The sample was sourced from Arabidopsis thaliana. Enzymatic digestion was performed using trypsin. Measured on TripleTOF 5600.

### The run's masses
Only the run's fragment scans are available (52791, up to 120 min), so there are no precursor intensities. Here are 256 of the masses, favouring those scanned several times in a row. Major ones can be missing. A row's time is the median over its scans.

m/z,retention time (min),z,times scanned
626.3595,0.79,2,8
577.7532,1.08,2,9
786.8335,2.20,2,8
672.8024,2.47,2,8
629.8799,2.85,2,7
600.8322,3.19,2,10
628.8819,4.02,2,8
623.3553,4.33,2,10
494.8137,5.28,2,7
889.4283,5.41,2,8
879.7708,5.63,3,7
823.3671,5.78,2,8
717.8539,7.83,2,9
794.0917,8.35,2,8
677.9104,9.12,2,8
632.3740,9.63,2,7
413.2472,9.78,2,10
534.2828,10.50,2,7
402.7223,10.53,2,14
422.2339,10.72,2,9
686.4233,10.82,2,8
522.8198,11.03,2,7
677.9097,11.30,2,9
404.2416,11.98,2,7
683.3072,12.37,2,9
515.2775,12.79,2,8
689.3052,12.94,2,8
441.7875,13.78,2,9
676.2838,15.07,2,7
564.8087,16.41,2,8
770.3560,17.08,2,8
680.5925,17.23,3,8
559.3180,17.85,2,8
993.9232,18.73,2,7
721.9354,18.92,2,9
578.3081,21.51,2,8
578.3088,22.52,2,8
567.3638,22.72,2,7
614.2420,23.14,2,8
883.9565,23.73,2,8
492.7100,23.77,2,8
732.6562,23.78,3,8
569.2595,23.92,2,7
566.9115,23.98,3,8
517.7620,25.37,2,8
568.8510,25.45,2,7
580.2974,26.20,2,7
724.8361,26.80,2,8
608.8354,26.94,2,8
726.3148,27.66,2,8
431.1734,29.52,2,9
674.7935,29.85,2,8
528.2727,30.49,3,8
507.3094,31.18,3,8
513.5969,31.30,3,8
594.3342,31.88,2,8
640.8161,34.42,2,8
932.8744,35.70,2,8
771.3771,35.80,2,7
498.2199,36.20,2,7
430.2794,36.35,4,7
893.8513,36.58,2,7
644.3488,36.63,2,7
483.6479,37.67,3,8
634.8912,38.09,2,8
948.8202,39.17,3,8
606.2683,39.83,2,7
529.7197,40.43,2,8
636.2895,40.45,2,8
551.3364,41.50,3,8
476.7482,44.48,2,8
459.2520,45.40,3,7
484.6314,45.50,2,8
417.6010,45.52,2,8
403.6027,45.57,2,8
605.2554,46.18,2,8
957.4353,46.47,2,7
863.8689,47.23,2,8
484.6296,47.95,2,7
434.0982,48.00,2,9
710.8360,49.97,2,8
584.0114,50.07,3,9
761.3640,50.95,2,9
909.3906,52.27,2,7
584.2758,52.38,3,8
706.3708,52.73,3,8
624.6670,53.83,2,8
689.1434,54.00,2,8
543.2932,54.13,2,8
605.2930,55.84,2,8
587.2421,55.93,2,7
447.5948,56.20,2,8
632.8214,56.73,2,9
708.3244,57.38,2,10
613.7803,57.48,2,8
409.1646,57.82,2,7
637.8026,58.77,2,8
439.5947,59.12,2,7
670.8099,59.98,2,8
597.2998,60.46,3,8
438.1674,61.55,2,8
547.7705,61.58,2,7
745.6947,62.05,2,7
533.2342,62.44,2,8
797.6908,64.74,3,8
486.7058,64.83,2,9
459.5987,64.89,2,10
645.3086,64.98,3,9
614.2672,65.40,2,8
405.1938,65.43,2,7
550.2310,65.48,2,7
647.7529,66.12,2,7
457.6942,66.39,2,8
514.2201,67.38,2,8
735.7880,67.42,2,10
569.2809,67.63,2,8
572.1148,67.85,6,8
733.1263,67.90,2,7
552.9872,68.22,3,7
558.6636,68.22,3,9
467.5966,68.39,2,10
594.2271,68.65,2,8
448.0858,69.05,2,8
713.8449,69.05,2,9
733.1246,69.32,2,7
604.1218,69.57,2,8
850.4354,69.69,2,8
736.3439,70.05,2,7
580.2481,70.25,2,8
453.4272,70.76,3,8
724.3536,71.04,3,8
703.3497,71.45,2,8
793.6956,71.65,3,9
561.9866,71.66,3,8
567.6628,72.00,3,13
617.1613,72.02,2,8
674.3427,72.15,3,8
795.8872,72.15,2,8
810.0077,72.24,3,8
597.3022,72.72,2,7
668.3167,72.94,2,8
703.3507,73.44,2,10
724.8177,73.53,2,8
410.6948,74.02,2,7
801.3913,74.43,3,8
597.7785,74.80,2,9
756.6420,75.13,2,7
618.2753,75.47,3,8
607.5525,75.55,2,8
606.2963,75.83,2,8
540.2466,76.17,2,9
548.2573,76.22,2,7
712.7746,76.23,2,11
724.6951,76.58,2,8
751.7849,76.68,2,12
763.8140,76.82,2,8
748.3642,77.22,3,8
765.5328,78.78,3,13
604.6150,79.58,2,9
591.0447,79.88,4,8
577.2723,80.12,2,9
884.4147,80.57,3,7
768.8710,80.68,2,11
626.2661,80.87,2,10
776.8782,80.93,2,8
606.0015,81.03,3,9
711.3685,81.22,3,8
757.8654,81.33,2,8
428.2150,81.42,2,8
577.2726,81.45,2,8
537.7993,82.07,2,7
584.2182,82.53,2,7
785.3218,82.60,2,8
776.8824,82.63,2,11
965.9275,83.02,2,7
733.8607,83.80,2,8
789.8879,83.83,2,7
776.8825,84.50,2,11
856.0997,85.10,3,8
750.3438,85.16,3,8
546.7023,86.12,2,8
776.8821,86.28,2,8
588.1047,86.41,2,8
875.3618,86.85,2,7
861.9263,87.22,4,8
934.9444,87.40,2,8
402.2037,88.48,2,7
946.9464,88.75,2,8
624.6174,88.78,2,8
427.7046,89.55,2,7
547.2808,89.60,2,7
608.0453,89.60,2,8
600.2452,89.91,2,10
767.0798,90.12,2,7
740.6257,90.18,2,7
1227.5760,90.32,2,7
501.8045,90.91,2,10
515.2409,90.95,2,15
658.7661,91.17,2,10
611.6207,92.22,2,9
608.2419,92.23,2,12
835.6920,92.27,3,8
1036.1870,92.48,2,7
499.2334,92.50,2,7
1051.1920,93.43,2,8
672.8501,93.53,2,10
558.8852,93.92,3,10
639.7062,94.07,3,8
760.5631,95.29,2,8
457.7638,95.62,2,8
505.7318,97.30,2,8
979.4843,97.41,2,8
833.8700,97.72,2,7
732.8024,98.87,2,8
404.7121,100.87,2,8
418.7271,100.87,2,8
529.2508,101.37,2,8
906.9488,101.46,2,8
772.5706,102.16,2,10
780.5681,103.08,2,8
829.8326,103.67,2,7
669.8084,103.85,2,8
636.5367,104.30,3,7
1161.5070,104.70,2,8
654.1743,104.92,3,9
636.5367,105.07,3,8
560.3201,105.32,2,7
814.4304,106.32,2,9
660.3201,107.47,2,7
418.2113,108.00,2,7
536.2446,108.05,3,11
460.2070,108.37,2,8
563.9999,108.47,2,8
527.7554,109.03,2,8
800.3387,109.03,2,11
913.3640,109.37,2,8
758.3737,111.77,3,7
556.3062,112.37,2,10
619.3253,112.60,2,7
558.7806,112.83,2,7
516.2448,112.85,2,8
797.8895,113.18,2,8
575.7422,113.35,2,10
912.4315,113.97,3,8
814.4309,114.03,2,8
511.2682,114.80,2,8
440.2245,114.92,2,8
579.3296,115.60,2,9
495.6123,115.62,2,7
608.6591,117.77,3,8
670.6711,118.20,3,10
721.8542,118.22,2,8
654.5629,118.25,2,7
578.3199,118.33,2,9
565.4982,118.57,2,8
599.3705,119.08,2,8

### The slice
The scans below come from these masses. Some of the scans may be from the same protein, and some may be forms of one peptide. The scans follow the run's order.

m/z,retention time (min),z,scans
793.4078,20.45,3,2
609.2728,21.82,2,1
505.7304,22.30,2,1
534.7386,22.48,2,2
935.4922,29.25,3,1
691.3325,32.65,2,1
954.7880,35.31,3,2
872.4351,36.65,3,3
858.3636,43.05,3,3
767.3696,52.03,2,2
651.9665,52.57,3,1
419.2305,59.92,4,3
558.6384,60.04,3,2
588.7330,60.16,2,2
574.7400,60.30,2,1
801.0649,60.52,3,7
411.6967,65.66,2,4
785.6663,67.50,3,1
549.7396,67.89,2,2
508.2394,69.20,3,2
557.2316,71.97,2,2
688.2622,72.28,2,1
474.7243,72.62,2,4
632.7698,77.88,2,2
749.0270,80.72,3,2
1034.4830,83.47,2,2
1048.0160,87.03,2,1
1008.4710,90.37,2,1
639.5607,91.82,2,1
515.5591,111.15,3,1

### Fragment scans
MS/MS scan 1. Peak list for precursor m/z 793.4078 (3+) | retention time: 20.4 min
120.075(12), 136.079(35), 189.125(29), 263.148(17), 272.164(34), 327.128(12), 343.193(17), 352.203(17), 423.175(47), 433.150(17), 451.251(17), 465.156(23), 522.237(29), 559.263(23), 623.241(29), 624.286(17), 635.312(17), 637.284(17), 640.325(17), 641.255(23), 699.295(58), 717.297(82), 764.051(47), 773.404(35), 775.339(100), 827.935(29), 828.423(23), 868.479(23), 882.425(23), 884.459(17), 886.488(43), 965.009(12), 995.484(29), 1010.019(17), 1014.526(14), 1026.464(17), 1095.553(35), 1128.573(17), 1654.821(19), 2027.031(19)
Top candidate: TAVATDTILNQQGQNVIC(cam)VYVA [90%]
Protein: ATP synthase subunit alpha, chloroplastic (atpA, P56757)
Marked peaks: 189.125 y2; 451.251 y4; 272.164 b3; 343.193 b4; 559.263 b6; 773.404 b8; 886.488 b9; 1128.573 b11; 1654.821 b16; 2027.031 b19; 868.479 b9-H2O; 522.237 C(cam)VYV internal

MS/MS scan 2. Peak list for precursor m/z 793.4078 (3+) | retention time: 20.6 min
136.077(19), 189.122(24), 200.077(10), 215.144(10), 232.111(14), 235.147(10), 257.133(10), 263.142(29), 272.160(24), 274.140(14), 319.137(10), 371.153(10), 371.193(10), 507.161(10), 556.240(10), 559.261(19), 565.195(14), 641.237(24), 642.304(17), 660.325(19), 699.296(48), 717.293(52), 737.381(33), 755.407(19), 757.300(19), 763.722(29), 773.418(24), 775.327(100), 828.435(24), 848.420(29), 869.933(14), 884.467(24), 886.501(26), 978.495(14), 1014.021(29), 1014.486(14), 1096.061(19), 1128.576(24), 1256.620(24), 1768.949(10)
The same precursor as scan 1 and at about the same time. Shared peaks include scan 1's b3, b8, b9, b11 and y2.
Top candidate: TAVATDTILNQQGQNVIC(cam)VYVA [90%]
Protein: ATP synthase subunit alpha, chloroplastic (atpA, P56757)
Marked peaks: 189.122 y2; 272.160 b3; 660.325 b7; 773.418 b8; 886.501 b9; 1128.576 b11; 642.304 b7-H2O; 755.407 b8-H2O; 136.077 Y immonium

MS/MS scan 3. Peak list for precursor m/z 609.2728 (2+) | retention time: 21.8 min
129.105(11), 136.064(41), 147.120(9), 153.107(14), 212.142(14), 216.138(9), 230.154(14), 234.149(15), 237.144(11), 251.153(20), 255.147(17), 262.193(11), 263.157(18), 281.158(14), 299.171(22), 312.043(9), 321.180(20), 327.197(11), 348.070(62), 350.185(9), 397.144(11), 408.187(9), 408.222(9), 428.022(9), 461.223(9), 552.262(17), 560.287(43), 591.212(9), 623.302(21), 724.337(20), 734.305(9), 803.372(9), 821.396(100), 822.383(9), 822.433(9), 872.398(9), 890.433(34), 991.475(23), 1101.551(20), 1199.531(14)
Top candidate: KTS(ph)PTAGSSSSK [95%]
Protein: DEK domain-containing chromatin-associated protein 3 (DEK3, Q9SUA1)
Marked peaks: 234.149 y2; 321.180 y3; 552.262 y6; 623.302 y7; 724.337 y8; 821.396 y9; 230.154 b2; 397.144 b3; 216.138 y2-H2O; 890.433 y10-H3PO4; 991.475 y11-H3PO4; 212.142 b2-H2O; 299.171 b3-H3PO4; 560.287 p-H3PO4 2+

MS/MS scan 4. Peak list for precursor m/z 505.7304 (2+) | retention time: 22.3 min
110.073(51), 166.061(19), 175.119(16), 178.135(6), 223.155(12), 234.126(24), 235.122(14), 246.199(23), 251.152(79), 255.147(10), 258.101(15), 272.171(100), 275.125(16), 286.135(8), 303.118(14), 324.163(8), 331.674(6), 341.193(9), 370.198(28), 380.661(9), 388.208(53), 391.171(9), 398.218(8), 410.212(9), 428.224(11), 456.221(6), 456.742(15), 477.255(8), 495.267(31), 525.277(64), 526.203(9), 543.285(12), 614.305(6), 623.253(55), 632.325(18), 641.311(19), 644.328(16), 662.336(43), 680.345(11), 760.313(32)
Top candidate: IHHPSS(ph)PR [98%]
Protein: Universal stress protein PHOS34 (PHOS34, Q8L4N1)
Marked peaks: 175.119 y1; 272.171 y2; 526.203 y4; 623.253 y5; 760.313 y6; 380.661 y6 2+; 251.152 b2; 388.208 b3; 255.147 y2-NH3; 341.193 y3-H3PO4; 428.224 y4-H3PO4; 525.277 y5-H3PO4; 662.336 y6-H3PO4; 331.674 y6-H3PO4 2+; 370.198 b3-H2O; 234.126 b4-H2O 2+; 641.311 b6-H3PO4; 223.155 a2; 456.742 p-H3PO4 2+; 275.125 HH internal; 110.073 H immonium

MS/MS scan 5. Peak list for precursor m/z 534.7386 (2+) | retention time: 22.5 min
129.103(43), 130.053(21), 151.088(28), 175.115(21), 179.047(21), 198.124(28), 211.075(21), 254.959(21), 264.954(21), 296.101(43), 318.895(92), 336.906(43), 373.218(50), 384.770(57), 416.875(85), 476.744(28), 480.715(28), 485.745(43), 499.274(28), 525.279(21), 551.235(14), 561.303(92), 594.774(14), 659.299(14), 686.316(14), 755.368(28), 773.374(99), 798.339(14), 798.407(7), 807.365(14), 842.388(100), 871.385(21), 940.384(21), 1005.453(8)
Top candidate: KS(ph)PDTSPTR [99%]
Protein: Villin-2 (VLN2, O81644)
Marked peaks: 373.218 y3; 561.303 y5; 773.374 y7; 940.384 y8; 296.101 b2; 659.299 y6-NH3; 755.368 y7-H2O; 842.388 y8-H3PO4; 198.124 b2-H3PO4; 485.745 p-H3PO4 2+

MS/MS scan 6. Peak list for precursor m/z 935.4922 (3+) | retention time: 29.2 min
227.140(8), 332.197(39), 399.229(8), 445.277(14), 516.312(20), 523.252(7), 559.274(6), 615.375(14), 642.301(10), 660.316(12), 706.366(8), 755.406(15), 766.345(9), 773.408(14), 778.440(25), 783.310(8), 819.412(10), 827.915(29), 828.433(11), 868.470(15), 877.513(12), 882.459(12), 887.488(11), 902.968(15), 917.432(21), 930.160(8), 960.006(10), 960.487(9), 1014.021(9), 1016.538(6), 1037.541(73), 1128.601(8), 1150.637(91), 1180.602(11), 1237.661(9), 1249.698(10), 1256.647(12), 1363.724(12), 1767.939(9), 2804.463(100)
Compared with scan 1, this peptide measures about 426.25 Da heavier. Shared peaks include scan 1's b6 and b8. Shifted by that mass: that scan's y2 to 615.375 (y6 here), y4 to 877.513 (y8 here).
Top candidate: TAVATDTILNQQGQNVIC(cam)VYVAIGQK [99%]
Protein: ATP synthase subunit alpha, chloroplastic (atpA, P56757)
Marked peaks: 332.197 y3; 445.277 y4; 516.312 y5; 615.375 y6; 778.440 y7; 877.513 y8; 1037.541 y9; 1150.637 y10; 1249.698 y11; 1363.724 y12; 902.968 y16 2+; 960.006 y17 2+; 1016.538 y18 2+; 559.274 b6; 660.316 b7; 773.408 b8; 1128.601 b11; 1256.647 b12; 1767.939 b17; 642.301 b7-H2O; 755.406 b8-H2O; 868.470 b9-H2O; 2804.463 p

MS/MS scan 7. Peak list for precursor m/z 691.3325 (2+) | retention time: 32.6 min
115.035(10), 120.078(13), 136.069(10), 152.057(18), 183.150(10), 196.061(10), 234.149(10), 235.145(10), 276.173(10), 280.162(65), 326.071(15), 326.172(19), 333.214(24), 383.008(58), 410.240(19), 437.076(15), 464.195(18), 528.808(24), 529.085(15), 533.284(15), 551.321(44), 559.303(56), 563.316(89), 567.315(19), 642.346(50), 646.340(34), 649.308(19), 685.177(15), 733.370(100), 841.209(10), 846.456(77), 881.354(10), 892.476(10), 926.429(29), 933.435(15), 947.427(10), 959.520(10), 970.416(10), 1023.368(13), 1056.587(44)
Top candidate: SAS(ph)PLLSSPEVSK [85%]; else S(ph)ASPLLSSPEVSK [15%]
Positional isomers that this scan does not fully resolve.
Protein: Inactive exonuclease DIS3L2 (SOV, Q0WPN0)
Marked peaks for the first candidate: 234.149 y2; 333.214 y3; 559.303 y5; 646.340 y6; 733.370 y7; 846.456 y8; 1056.587 y10; 528.808 y10 2+; 326.071 b3; 649.308 b6; 563.316 y11-H3PO4 2+; 551.321 b6-H3PO4; 642.346 p-H3PO4 2+; 326.172 PEV internal

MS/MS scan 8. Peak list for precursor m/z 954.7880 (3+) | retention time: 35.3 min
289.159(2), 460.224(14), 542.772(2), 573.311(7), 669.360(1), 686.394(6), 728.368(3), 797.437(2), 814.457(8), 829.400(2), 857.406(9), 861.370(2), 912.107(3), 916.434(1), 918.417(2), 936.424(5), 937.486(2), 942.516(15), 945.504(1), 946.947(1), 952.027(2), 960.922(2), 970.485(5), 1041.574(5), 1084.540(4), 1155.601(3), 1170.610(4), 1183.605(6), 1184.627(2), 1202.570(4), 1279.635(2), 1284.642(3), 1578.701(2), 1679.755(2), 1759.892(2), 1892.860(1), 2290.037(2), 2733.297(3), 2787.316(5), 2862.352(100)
Top candidate: GRDTLGQEINVTC(gsh)EVQQLLGNNR [90%]
Protein: ATP synthase subunit beta, chloroplastic (atpB, P19366)
Marked peaks: 289.159 y2; 460.224 y4; 573.311 y5; 686.394 y6; 814.457 y7; 942.516 y8; 1041.574 y9; 1170.610 y10; 1578.701 y11; 1679.755 y12; 1892.860 y14; 946.947 y14 2+; 728.368 b7; 857.406 b8; 970.485 b9; 1084.540 b10; 542.772 b10 2+; 1183.605 b11; 1284.642 b12; 960.922 b15 2+; 2290.037 b18; 669.360 y6-NH3; 797.437 y7-NH3; 2787.316 y22-H2O; 2862.352 p

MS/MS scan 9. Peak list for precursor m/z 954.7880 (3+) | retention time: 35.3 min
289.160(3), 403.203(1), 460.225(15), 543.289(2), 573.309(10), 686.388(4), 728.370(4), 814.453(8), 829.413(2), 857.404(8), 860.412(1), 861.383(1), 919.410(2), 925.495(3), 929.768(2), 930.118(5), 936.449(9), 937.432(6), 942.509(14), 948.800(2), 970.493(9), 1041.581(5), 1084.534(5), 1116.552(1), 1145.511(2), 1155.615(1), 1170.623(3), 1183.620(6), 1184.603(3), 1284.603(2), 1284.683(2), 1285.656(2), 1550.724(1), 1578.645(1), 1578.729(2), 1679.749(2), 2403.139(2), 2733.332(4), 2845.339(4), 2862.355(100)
Same precursor as scan 8 and at about the same time. Recurring here: scan 8's y4, y5, y6, y7, y8, y9, y10 and y12.
Top candidate: GRDTLGQEINVTC(gsh)EVQQLLGNNR [90%]
Protein: ATP synthase subunit beta, chloroplastic (atpB, P19366)
Marked peaks: 289.160 y2; 403.203 y3; 460.225 y4; 573.309 y5; 686.388 y6; 814.453 y7; 942.509 y8; 1041.581 y9; 1170.623 y10; 1679.749 y12; 543.289 b5; 728.370 b7; 857.404 b8; 970.493 b9; 1084.534 b10; 1183.620 b11; 1145.511 b18 2+; 2403.139 b19; 925.495 y8-NH3; 829.413 a8; 1155.615 a11; 2862.355 p

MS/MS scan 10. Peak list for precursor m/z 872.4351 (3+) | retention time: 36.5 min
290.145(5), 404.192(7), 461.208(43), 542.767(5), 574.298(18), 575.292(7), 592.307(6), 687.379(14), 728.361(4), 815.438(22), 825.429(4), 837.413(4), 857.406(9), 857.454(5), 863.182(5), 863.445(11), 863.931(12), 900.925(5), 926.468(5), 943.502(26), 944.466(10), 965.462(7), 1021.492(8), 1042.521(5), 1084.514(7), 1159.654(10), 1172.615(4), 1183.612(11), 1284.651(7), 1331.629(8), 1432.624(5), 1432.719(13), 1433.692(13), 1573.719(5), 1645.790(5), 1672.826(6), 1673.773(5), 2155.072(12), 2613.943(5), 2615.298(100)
Compared with scan 8, the neutral mass is about 247.06 Da lighter. The peaks in common include scan 8's b7, b8, b10 2+, b11 and b12. Shifted by that mass: scan 8's y11 to 1331.629, y14 to 1645.790.
Top candidate: GRDTLGQEINVTC(cam)EVQQLLGNN(deam)R [90%]; else GRDTLGQEINVTC(cam)EVQQLLGN(deam)NR [10%]
Positional isomers that this scan does not fully resolve.
Protein: ATP synthase subunit beta, chloroplastic (atpB, P19366)
Marked peaks for the first candidate: 290.145 y2; 404.192 y3; 461.208 y4; 574.298 y5; 687.379 y6; 815.438 y7; 943.502 y8; 1331.629 y11; 1645.790 y14; 944.466 y16 2+; 728.361 b7; 857.406 b8; 542.767 b10 2+; 1183.612 b11; 592.307 b11 2+; 1284.651 b12; 1573.719 b14; 1672.826 b15; 900.925 b16 2+; 1021.492 b18 2+; 2155.072 b19; 926.468 y8-NH3

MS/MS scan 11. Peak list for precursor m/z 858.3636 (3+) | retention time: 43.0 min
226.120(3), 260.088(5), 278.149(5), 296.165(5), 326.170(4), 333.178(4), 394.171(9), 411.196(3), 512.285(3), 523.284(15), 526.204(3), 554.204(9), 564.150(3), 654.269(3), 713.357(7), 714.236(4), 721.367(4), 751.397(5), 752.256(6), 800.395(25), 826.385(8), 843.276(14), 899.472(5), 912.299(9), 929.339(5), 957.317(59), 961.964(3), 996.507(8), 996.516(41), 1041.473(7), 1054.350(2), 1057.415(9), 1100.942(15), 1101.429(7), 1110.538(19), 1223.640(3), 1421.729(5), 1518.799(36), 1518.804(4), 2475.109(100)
Top candidate: (ac)-S(ph)GPQC(cam)C(cam)ENPPTLNPVSGSGHVEK [99%]
Protein: Dienelactone hydrolase domain-containing protein (At3g23600, A0A654FBX6)
Marked peaks: 512.285 y4; 713.357 y7; 800.395 y8; 899.472 y9; 996.507 y10; 1110.538 y11; 1223.640 y12; 1421.729 y14; 1518.799 y15; 1041.473 y19 2+; 751.397 y15-NH3 2+; 394.171 b4-H3PO4; 554.204 b5-H3PO4; 714.236 b6-H3PO4; 843.276 b7-H3PO4; 957.317 b8-H3PO4; 226.120 PQ internal

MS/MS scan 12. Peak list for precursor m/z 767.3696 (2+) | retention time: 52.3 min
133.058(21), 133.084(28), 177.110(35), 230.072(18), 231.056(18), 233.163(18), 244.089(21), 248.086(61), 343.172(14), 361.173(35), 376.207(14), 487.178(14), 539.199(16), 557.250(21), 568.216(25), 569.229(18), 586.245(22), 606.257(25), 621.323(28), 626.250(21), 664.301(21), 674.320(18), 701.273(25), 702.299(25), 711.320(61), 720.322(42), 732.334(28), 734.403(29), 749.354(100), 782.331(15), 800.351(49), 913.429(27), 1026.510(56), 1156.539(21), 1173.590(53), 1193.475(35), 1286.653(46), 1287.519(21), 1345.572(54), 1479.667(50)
Top candidate: DVNEQDVLLFIDN [90%]
Protein: ATP synthase subunit beta, chloroplastic (atpB, P19366)
Marked peaks: 248.086 y2; 361.173 y3; 621.323 y5; 734.403 y6; 586.245 b5; 701.273 b6; 800.351 b7; 913.429 b8; 1026.510 b9; 1173.590 b10; 1286.653 b11; 569.229 b5-NH3; 782.331 b7-H2O; 1156.539 b10-NH3; 487.178 NEQD internal

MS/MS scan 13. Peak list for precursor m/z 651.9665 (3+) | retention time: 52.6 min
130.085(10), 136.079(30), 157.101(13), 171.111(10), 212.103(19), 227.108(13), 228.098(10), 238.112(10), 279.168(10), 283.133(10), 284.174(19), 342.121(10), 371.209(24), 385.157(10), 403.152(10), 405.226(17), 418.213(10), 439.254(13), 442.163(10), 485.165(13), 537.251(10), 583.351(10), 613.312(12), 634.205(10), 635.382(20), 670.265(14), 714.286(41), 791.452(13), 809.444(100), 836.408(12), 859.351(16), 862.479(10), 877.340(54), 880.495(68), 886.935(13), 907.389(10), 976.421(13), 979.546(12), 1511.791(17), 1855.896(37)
Top candidate: T(ph)TC(cam)GTPNYVAPEVLSHK [85%]; else TT(ph)C(cam)GTPNYVAPEVLSHK [10%]
Positional isomers that this scan does not fully resolve.
Protein: CBL-interacting serine/threonine-protein kinase 8 (CIPK8, Q9STV4)
Marked peaks for the first candidate: 284.174 y2; 371.209 y3; 583.351 y5; 809.444 y7; 405.226 y7 2+; 880.495 y8; 979.546 y9; 1511.791 y14; 836.408 y15 2+; 886.935 y16 2+; 130.085 y1-NH3; 791.452 y7-H2O; 862.479 y8-H2O; 714.286 b7-H3PO4; 877.340 b8-H3PO4; 976.421 b9-H3PO4; 171.111 VA internal; 212.103 PN internal; 439.254 PEVL internal; 136.079 Y immonium

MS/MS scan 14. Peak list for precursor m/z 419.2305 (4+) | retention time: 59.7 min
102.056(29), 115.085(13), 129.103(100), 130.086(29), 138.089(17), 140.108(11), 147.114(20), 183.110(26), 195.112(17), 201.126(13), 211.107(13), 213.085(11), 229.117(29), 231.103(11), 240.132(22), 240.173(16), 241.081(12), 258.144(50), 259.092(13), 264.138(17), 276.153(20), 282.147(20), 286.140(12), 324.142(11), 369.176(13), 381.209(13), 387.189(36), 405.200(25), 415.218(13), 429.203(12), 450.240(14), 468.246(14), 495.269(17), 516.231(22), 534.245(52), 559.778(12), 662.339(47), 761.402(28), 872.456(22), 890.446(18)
Top candidate: KKPTTEVEVKEEEK [99%]
Protein: Dehydrin ERD14 (ERD14, P42763)
Marked peaks: 147.114 y1; 276.153 y2; 405.200 y3; 534.245 y4; 662.339 y5; 761.402 y6; 381.209 y6 2+; 890.446 y7; 495.269 y8 2+; 559.778 y9 2+; 129.103 b2 2+; 130.086 y1-NH3; 258.144 y2-H2O; 387.189 y3-H2O; 516.231 y4-H2O; 872.456 y7-H2O; 240.173 b2-NH3; 241.081 EE-H2O internal; 259.092 EE internal; 429.203 PTTE internal; 102.056 E immonium

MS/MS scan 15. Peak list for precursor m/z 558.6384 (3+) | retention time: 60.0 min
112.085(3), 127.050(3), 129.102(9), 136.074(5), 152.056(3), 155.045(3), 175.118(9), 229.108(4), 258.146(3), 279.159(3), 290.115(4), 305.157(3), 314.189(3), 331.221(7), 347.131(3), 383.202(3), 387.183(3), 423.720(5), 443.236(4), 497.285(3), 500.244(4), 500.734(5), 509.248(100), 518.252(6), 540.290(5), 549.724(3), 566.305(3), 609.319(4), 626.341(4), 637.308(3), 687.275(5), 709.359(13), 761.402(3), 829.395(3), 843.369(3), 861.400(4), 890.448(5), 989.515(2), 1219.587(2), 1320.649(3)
The same neutral mass as scan 14, in a different charge state and at about the same time. Shared peaks include scan 14's b2 2+, y6 and y7.
Top candidate: KKPTTEVEVKEEEK [90%]
Protein: Dehydrin ERD14 (ERD14, P42763)
Marked peaks: 761.402 y6; 890.448 y7; 989.515 y8; 1219.587 y10; 1320.649 y11; 709.359 y12 2+; 129.102 b2 2+; 258.146 y2-H2O; 387.183 y3-H2O; 626.341 b11-H2O 2+

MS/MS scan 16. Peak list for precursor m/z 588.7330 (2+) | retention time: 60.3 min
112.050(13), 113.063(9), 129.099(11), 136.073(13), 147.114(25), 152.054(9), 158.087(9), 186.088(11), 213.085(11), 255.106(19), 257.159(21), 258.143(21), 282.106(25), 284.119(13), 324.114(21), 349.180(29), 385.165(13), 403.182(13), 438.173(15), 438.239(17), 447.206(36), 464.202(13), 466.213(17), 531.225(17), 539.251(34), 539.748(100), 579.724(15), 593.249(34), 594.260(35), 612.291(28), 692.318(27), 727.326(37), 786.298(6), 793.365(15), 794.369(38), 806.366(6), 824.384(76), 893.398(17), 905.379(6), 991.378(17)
Top candidate: ANS(ph)PDSSYQK [99%]
Protein: Nuclear pore complex protein NUP1 (NUP1, Q9CAF4)
Marked peaks: 147.114 y1; 438.239 y3; 612.291 y5; 727.326 y6; 824.384 y7; 991.378 y8; 186.088 b2; 258.143 y2-NH3; 806.366 y7-H2O; 893.398 y8-H3PO4; 447.206 y8-H3PO4 2+; 255.106 b3-H3PO4; 539.748 p-H3PO4 2+; 579.724 p-H2O 2+; 136.073 Y immonium

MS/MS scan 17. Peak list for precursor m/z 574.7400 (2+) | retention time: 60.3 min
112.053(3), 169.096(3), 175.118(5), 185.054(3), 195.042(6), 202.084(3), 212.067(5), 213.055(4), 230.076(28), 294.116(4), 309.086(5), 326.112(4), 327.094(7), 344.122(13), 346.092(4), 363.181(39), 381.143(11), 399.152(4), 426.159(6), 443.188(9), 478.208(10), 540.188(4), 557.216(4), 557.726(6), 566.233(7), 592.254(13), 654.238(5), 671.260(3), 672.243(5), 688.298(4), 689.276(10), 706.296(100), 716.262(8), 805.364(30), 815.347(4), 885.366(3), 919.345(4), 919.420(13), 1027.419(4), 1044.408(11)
Top candidate: DNNVNNDGMR [99%]
Protein: Probable fructokinase-6, chloroplastic (At1g66430, Q9C524)
Marked peaks: 175.118 y1; 363.181 y3; 478.208 y4; 592.254 y5; 706.296 y6; 805.364 y7; 919.420 y8; 230.076 b2; 344.122 b3; 443.188 b4; 689.276 y6-NH3; 212.067 b2-H2O; 213.055 b2-NH3; 326.112 b3-H2O; 327.094 b3-NH3; 426.159 b4-NH3; 654.238 b6-NH3; 202.084 a2; 566.233 p-NH3 2+

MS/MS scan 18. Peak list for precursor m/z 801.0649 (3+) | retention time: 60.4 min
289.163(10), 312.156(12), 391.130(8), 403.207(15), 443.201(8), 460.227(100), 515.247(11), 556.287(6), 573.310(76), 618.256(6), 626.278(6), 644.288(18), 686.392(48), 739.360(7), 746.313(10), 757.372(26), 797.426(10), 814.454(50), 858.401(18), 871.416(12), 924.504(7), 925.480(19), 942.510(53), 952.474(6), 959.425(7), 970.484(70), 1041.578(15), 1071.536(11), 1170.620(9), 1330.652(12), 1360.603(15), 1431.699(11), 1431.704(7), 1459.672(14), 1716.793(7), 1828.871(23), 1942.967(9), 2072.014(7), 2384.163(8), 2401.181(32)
Against scan 8, the neutral mass is about 461.17 Da lighter. Recurring here: scan 8's y2, y4, y5, y6, y7, y8, y9 and y10. Shifted by that mass: scan 8's b18 to 1828.871 (b16 here), y14 to 1431.699 (y12 here).
Top candidate: DTLGQEINVTC(cam)EVQQLLGNNR [99%]
Protein: ATP synthase subunit beta, chloroplastic (atpB, P19366)
Marked peaks: 289.163 y2; 403.207 y3; 460.227 y4; 573.310 y5; 686.392 y6; 814.454 y7; 942.510 y8; 1041.578 y9; 1170.620 y10; 1330.652 y11; 1431.699 y12; 2072.014 y18; 515.247 b5; 644.288 b6; 757.372 b7; 871.416 b8; 970.484 b9; 1071.536 b10; 1360.603 b12; 1459.672 b13; 1828.871 b16; 443.201 y4-NH3; 556.287 y5-NH3; 797.426 y7-NH3; 925.480 y8-NH3; 312.156 b3-H2O; 626.278 b6-H2O; 739.360 b7-H2O; 952.474 b9-H2O; 2401.181 p; 391.130 TC(cam)E internal

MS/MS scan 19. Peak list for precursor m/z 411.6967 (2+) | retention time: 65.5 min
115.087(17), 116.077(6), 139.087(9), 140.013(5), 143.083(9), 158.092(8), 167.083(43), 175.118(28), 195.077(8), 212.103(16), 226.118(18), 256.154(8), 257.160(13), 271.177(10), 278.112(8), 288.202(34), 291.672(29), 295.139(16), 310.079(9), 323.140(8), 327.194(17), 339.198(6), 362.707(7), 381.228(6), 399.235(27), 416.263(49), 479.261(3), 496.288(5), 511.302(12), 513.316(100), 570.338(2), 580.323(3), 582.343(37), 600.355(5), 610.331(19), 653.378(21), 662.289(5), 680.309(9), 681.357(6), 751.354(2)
Top candidate: AAS(ph)PQIR [99%]
Protein: KH domain-containing protein At2g38610 (At2g38610, Q9ZVI3) (or a close relative)
Marked peaks: 175.118 y1; 288.202 y2; 416.263 y3; 513.316 y4; 257.160 y4 2+; 680.309 y5; 751.354 y6; 143.083 b2; 310.079 b3; 158.092 y1-NH3; 271.177 y2-NH3; 399.235 y3-NH3; 496.288 y4-NH3; 582.343 y5-H3PO4; 662.289 y5-H2O; 291.672 y5-H3PO4 2+; 653.378 y6-H3PO4; 327.194 y6-H3PO4 2+; 212.103 b3-H3PO4; 115.087 a2; 362.707 p-H3PO4 2+; 226.118 PQ internal

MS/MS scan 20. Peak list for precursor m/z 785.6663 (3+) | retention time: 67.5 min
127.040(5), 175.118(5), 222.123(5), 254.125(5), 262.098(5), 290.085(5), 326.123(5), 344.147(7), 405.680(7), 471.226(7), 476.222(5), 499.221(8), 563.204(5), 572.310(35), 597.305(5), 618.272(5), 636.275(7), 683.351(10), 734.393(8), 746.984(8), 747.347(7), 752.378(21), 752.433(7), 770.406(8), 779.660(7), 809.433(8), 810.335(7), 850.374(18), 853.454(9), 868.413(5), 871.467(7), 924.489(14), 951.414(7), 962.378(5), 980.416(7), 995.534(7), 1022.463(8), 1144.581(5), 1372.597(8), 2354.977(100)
Top candidate: HSHHHSSST(ph)PSAATPT(ph)PTAGAR [40%]; else HSHHHSSS(ph)TPSAATPT(ph)PTAGAR [20%]; else HSHHHSSSTPS(ph)AATPT(ph)PTAGAR [10%]; else HSHHHSSST(ph)PSAAT(ph)PTPTAGAR [5%]
Positional isomers that this scan does not fully resolve.
Protein: Universal stress protein PHOS34 (PHOS34, Q8L4N1), if the peptide is right
Marked peaks for the first candidate: 175.118 y1; 572.310 y6; 850.374 y8; 951.414 y9; 476.222 y9 2+; 1022.463 y10; 499.221 b4; 636.275 b5; 810.335 b7; 405.680 b7 2+; 853.454 y9-H3PO4; 924.489 y10-H3PO4; 995.534 y11-H3PO4; 344.147 b3-H2O; 618.272 b5-H2O; 980.416 b9-H3PO4; 779.660 p-H2O 3+

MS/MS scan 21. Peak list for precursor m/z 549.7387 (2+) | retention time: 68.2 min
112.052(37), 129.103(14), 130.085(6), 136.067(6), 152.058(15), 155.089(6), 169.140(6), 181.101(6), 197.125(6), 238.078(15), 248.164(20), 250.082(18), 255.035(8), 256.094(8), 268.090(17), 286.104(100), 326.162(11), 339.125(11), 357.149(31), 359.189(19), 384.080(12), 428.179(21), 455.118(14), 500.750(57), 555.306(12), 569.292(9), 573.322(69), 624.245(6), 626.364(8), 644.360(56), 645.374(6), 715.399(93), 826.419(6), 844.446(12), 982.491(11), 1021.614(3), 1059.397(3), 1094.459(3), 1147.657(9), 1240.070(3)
Top candidate: SS(ph)EAAPVETK [60%]; else S(ph)SEAAPVETK [35%]
Positional isomers that this scan does not fully resolve.
Protein: Patellin-1 (PATL1, Q56WK6)
Marked peaks for the first candidate: 248.164 y2; 573.322 y5; 644.360 y6; 715.399 y7; 844.446 y8; 255.035 b2; 384.080 b3; 455.118 b4; 129.103 y1-H2O; 130.085 y1-NH3; 359.189 y3-H2O; 555.306 y5-H2O; 826.419 y8-H2O; 286.104 b3-H3PO4; 428.179 b5-H3PO4; 500.750 p-H3PO4 2+

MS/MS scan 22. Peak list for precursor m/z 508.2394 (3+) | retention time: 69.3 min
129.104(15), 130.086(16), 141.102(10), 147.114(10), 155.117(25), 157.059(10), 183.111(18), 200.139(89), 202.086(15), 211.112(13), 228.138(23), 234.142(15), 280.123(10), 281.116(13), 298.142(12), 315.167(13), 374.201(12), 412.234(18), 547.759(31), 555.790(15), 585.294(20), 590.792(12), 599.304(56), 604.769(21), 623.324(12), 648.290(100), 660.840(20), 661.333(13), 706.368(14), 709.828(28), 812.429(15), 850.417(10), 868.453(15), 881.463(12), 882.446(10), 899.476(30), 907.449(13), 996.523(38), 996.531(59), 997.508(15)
Top candidate: NLSNPSARPNT(ph)GSK [65%]; else NLSNPSARPNTGS(ph)K [30%]
Positional isomers that this scan does not fully resolve.
Protein: Eukaryotic translation initiation factor 3 subunit D (TIF3D1, P56820)
Marked peaks for the first candidate: 147.114 y1; 234.142 y2; 547.759 y10 2+; 604.769 y11 2+; 648.290 y12 2+; 228.138 b2; 315.167 b3; 129.104 y1-H2O; 130.086 y1-NH3; 374.201 y4-H3PO4; 585.294 y6-H3PO4; 812.429 y8-H3PO4; 899.476 y9-H3PO4; 996.523 y10-H3PO4; 555.790 y11-H3PO4 2+; 599.304 y12-H3PO4 2+; 211.112 b2-NH3; 298.142 b3-NH3; 200.139 a2; 412.234 PSAR internal; 623.324 PSARPN internal

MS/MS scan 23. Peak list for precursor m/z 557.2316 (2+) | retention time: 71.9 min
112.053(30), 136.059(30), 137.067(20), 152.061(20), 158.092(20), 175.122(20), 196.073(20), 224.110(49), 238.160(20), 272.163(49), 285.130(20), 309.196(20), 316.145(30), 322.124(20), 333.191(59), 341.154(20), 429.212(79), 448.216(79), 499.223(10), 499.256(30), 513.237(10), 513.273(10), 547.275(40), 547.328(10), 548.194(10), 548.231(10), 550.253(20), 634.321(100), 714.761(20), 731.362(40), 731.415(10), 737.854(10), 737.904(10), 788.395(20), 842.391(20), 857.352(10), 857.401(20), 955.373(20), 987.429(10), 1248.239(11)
Top candidate: ASS(ph)GPSVDSAR [95%]; else AS(ph)SGPSVDSAR [5%]
Positional isomers that this scan does not fully resolve.
Protein: 26S proteasome non-ATPase regulatory subunit 2 homolog B (RPN1B, Q6XJG8)
Marked peaks for the first candidate: 175.122 y1; 333.191 y3; 448.216 y4; 547.275 y5; 634.321 y6; 731.362 y7; 788.395 y8; 955.373 y9; 158.092 y1-NH3; 857.401 y9-H3PO4; 429.212 y9-H3PO4 2+; 548.231 p-H2O 2+

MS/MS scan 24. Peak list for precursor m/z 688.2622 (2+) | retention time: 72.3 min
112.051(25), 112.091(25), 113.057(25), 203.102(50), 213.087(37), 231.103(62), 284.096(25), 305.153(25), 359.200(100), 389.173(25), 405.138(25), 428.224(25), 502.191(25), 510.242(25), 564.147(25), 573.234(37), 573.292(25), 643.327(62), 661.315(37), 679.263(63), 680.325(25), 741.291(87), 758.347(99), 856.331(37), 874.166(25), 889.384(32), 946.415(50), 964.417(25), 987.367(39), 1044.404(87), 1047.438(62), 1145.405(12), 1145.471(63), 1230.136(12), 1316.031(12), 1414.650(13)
Top candidate: TETGMDTNS(ph)PSR [95%]
Protein: Low-temperature-induced 78 kDa protein (RD29A, Q06738)
Marked peaks: 359.200 y3; 741.291 y6; 856.331 y7; 987.367 y8; 1044.404 y9; 231.103 b2; 389.173 b4; 428.224 y4-H3PO4; 643.327 y6-H3PO4; 758.347 y7-H3PO4; 889.384 y8-H3PO4; 946.415 y9-H3PO4; 1047.438 y10-H3PO4; 213.087 b2-H2O; 502.191 b5-H2O; 203.102 a2; 679.263 p-H2O 2+

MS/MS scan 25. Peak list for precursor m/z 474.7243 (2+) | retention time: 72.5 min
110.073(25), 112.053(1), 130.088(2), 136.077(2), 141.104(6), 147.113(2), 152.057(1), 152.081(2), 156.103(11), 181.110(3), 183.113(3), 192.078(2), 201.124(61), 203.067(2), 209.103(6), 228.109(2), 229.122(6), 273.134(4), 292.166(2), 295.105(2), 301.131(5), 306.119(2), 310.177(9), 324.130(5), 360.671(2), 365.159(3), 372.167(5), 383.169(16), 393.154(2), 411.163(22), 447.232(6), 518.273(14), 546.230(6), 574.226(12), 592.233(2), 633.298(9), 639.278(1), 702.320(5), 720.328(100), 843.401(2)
Top candidate: DISDAHYK [99%]
Protein: Glutamine synthetase, chloroplastic/mitochondrial (GLN2, Q43127)
Marked peaks: 147.113 y1; 310.177 y2; 447.232 y3; 518.273 y4; 633.298 y5; 720.328 y6; 360.671 y6 2+; 229.122 b2; 639.278 b6; 130.088 y1-NH3; 292.166 y2-H2O; 702.320 y6-H2O; 201.124 a2; 181.110 AH-CO internal; 203.067 SD internal; 209.103 AH internal; 273.134 HY-CO internal; 301.131 HY internal; 324.130 DAH internal; 372.167 AHY internal; 411.163 SDAH internal; 110.073 H immonium; 136.077 Y immonium

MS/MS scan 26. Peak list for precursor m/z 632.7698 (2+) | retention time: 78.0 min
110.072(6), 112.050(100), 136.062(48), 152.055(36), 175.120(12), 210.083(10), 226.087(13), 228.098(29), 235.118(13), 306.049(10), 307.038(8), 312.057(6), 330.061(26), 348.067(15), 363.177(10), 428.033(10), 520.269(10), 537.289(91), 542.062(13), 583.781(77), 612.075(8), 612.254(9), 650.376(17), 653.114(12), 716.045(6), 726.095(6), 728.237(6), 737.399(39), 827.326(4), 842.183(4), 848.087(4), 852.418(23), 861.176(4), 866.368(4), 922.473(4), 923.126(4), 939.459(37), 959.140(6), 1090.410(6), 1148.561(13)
Top candidate: S(ph)SASDSLPHQR [80%]; else SS(ph)ASDSLPHQR [20%]
Positional isomers that this scan does not fully resolve.
Protein: Protein TONNEAU 1b (TON1B, Q9FQ24)
Marked peaks for the first candidate: 175.120 y1; 537.289 y4; 650.376 y5; 737.399 y6; 852.418 y7; 939.459 y8; 728.237 b7; 1090.410 b10; 520.269 y4-NH3; 228.098 b3-H3PO4; 583.781 p-H3PO4 2+; 235.118 PH internal; 363.177 PHQ internal; 110.072 H immonium

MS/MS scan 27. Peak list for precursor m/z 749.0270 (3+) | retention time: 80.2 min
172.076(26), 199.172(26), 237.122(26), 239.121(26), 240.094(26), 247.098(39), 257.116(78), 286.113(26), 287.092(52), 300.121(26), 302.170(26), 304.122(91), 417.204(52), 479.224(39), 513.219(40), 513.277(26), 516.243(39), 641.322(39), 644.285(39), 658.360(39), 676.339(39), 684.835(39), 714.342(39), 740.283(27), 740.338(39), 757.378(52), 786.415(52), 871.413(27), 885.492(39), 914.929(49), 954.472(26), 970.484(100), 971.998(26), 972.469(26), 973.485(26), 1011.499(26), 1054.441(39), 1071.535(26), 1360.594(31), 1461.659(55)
Relative to scan 18, this peptide measures about 156.11 Da lighter. The peaks in common include that scan's b6, b7, b8, b9, b10 and b12. Shifted by that mass: that scan's y5 to 417.204 (y4 here).
Top candidate: DTLGQEINVTC(cam)EVQQLLGNN [99%]
Protein: ATP synthase subunit beta, chloroplastic (atpB, P19366)
Marked peaks: 304.122 y3; 417.204 y4; 658.360 y6; 786.415 y7; 885.492 y8; 644.285 b6; 757.378 b7; 871.413 b8; 970.484 b9; 1071.535 b10; 1360.594 b12; 286.113 y3-H2O; 513.277 y5-NH3; 641.322 y6-NH3; 740.338 b7-NH3; 302.170 a3

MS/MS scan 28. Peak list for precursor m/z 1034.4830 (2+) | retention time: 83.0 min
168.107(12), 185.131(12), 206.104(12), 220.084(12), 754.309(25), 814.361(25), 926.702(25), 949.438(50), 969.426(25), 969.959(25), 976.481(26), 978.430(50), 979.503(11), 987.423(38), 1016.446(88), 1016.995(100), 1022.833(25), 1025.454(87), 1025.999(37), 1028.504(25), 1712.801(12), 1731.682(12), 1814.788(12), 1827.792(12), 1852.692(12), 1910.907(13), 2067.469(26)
Top candidate: none found

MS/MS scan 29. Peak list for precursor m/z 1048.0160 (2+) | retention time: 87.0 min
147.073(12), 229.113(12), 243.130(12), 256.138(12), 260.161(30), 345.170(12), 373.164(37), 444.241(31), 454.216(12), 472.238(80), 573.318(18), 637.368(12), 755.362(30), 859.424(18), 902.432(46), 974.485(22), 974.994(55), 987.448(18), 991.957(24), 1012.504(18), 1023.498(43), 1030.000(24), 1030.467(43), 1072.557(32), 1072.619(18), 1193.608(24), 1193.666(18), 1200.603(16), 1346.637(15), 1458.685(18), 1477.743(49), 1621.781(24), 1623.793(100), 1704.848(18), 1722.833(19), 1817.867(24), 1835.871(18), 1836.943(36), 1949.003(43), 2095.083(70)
Top candidate: VSGEVPWFGIEQEYTLLQ [99%]
Protein: Glutamine synthetase, chloroplastic/mitochondrial (GLN2, Q43127)
Marked peaks: 260.161 y2; 637.368 y5; 1023.498 y8; 1193.608 y10; 1623.793 y13; 472.238 b5; 755.362 b7; 902.432 b8; 1072.557 b10; 1458.685 b13; 1621.781 b14; 1722.833 b15; 1835.871 b16; 1949.003 b17; 243.130 y2-NH3; 1704.848 y14-H2O; 1817.867 b16-H2O

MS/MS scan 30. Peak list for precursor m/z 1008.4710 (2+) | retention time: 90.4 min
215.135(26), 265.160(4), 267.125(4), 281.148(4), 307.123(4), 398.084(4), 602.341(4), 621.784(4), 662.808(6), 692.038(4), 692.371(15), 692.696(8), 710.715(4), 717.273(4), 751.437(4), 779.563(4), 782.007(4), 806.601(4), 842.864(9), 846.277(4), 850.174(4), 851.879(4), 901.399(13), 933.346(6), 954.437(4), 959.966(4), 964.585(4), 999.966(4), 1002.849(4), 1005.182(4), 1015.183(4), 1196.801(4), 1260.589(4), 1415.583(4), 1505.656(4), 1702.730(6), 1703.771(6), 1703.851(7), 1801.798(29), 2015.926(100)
Top candidate: S(ph)PHSVEESPQSLGSTVVPV [45%]; else SPHSVEES(ph)PQSLGSTVVPV [20%]; else SPHS(ph)VEESPQSLGSTVVPV [10%]
Positional isomers that this scan does not fully resolve.
Protein: Low-temperature-induced 78 kDa protein (RD29A, Q06738), if the peptide is right
Marked peaks for the first candidate: 717.273 b6; 933.346 b8; 1415.583 b13; 1702.730 b16; 851.879 b16 2+; 1801.798 b17; 901.399 b17 2+; 1260.589 b12-H3PO4; 842.864 b16-H2O 2+; 1703.851 b17-H3PO4; 999.966 p-NH3 2+; 2015.926 p

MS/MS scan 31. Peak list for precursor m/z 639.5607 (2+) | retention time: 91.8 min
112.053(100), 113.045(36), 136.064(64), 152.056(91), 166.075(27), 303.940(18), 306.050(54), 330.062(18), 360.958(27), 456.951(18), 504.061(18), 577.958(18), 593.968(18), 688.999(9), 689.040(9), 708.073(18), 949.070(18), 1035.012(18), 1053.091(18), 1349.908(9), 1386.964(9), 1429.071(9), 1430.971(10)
Top candidate: no peptide assigned

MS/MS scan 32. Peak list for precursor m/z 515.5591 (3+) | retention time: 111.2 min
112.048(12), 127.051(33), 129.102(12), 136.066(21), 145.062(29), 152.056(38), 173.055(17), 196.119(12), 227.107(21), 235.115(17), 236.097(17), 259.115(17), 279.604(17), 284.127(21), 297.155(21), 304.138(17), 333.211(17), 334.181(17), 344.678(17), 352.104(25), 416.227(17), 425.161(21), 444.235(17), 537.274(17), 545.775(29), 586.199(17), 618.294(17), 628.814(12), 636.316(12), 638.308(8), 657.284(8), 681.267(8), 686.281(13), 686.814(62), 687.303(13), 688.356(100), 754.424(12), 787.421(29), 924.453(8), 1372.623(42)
Top candidate: GDPSS(ph)PHVPEESVK [85%]
Protein: AT-rich interactive domain-containing protein 5 (ARID5, Q0WNR6)
Marked peaks: 333.211 y3; 688.356 y6; 344.678 y6 2+; 787.421 y7; 1372.623 y12; 686.814 y12 2+; 173.055 b2; 129.102 y1-H2O; 545.775 y10-H3PO4 2+; 145.062 a2; 586.199 PSS(ph)PH internal

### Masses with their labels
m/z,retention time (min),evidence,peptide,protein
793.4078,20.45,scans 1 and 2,TAVATDTILNQQGQNVIC(cam)VYVA,atpA
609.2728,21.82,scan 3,KTS(ph)PTAGSSSSK,DEK3
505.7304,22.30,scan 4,IHHPSS(ph)PR,PHOS34
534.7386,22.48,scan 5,KS(ph)PDTSPTR,VLN2
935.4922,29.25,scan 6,TAVATDTILNQQGQNVIC(cam)VYVAIGQK,atpA
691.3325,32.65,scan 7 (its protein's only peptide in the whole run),SAS(ph)PLLSSPEVSK (site uncertain),SOV (rests on one peptide)
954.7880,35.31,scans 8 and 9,GRDTLGQEINVTC(gsh)EVQQLLGNNR,atpB
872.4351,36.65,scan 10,GRDTLGQEINVTC(cam)EVQQLLGNN(deam)R (site uncertain),atpB
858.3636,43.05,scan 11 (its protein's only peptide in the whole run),(ac)-S(ph)GPQC(cam)C(cam)ENPPTLNPVSGSGHVEK,Dienelactone hydrolase domain-containing protein (A0A654FBX6) (rests on one peptide)
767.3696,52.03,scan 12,DVNEQDVLLFIDN,atpB
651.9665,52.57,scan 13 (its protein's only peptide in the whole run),T(ph)TC(cam)GTPNYVAPEVLSHK (site uncertain),CIPK8 (rests on one peptide)
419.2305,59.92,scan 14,KKPTTEVEVKEEEK,ERD14
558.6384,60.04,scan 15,KKPTTEVEVKEEEK,ERD14
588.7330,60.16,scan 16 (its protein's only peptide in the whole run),ANS(ph)PDSSYQK,NUP1 (rests on one peptide)
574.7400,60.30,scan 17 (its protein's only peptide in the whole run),DNNVNNDGMR,At1g66430 (rests on one peptide)
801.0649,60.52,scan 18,DTLGQEINVTC(cam)EVQQLLGNNR,atpB
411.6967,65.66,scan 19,AAS(ph)PQIR,At2g38610 (or a close relative)
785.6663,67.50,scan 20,HSHHHSSST(ph)PSAATPT(ph)PTAGAR (only a guess),"PHOS34, if the peptide is right"
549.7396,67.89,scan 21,SS(ph)EAAPVETK (site uncertain),PATL1
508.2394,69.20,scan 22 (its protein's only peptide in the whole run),NLSNPSARPNT(ph)GSK (site uncertain),TIF3D1 (rests on one peptide)
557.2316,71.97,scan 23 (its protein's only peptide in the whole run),ASS(ph)GPSVDSAR (site uncertain),RPN1B (rests on one peptide)
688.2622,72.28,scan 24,TETGMDTNS(ph)PSR,RD29A
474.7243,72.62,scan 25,DISDAHYK,GLN2
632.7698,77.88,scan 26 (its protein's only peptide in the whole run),S(ph)SASDSLPHQR (site uncertain),TON1B (rests on one peptide)
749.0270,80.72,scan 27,DTLGQEINVTC(cam)EVQQLLGNN,atpB
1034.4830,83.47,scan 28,unassigned,-
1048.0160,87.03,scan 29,VSGEVPWFGIEQEYTLLQ,GLN2
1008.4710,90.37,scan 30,S(ph)PHSVEESPQSLGSTVVPV (only a guess),"RD29A, if the peptide is right"
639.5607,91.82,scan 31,unassigned,-
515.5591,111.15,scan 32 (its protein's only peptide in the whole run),GDPSS(ph)PHVPEESVK,ARID5 (rests on one peptide)

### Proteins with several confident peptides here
- Scans 1, 2 and 6: 2 peptides of ATP synthase subunit alpha, chloroplastic (atpA, P56757). These scans cover residues 177-202 of its 507 residues.
- Scans 8, 9, 10, 12, 18 and 27: 4 peptides of ATP synthase subunit beta, chloroplastic (atpB, P19366). These scans cover residues 51-73 and 262-274 of its 498 residues.
- Scans 25 and 29: 2 peptides of Glutamine synthetase, chloroplastic/mitochondrial (GLN2, Q43127). These scans cover residues 177-194 and 228-235 of its 430 residues.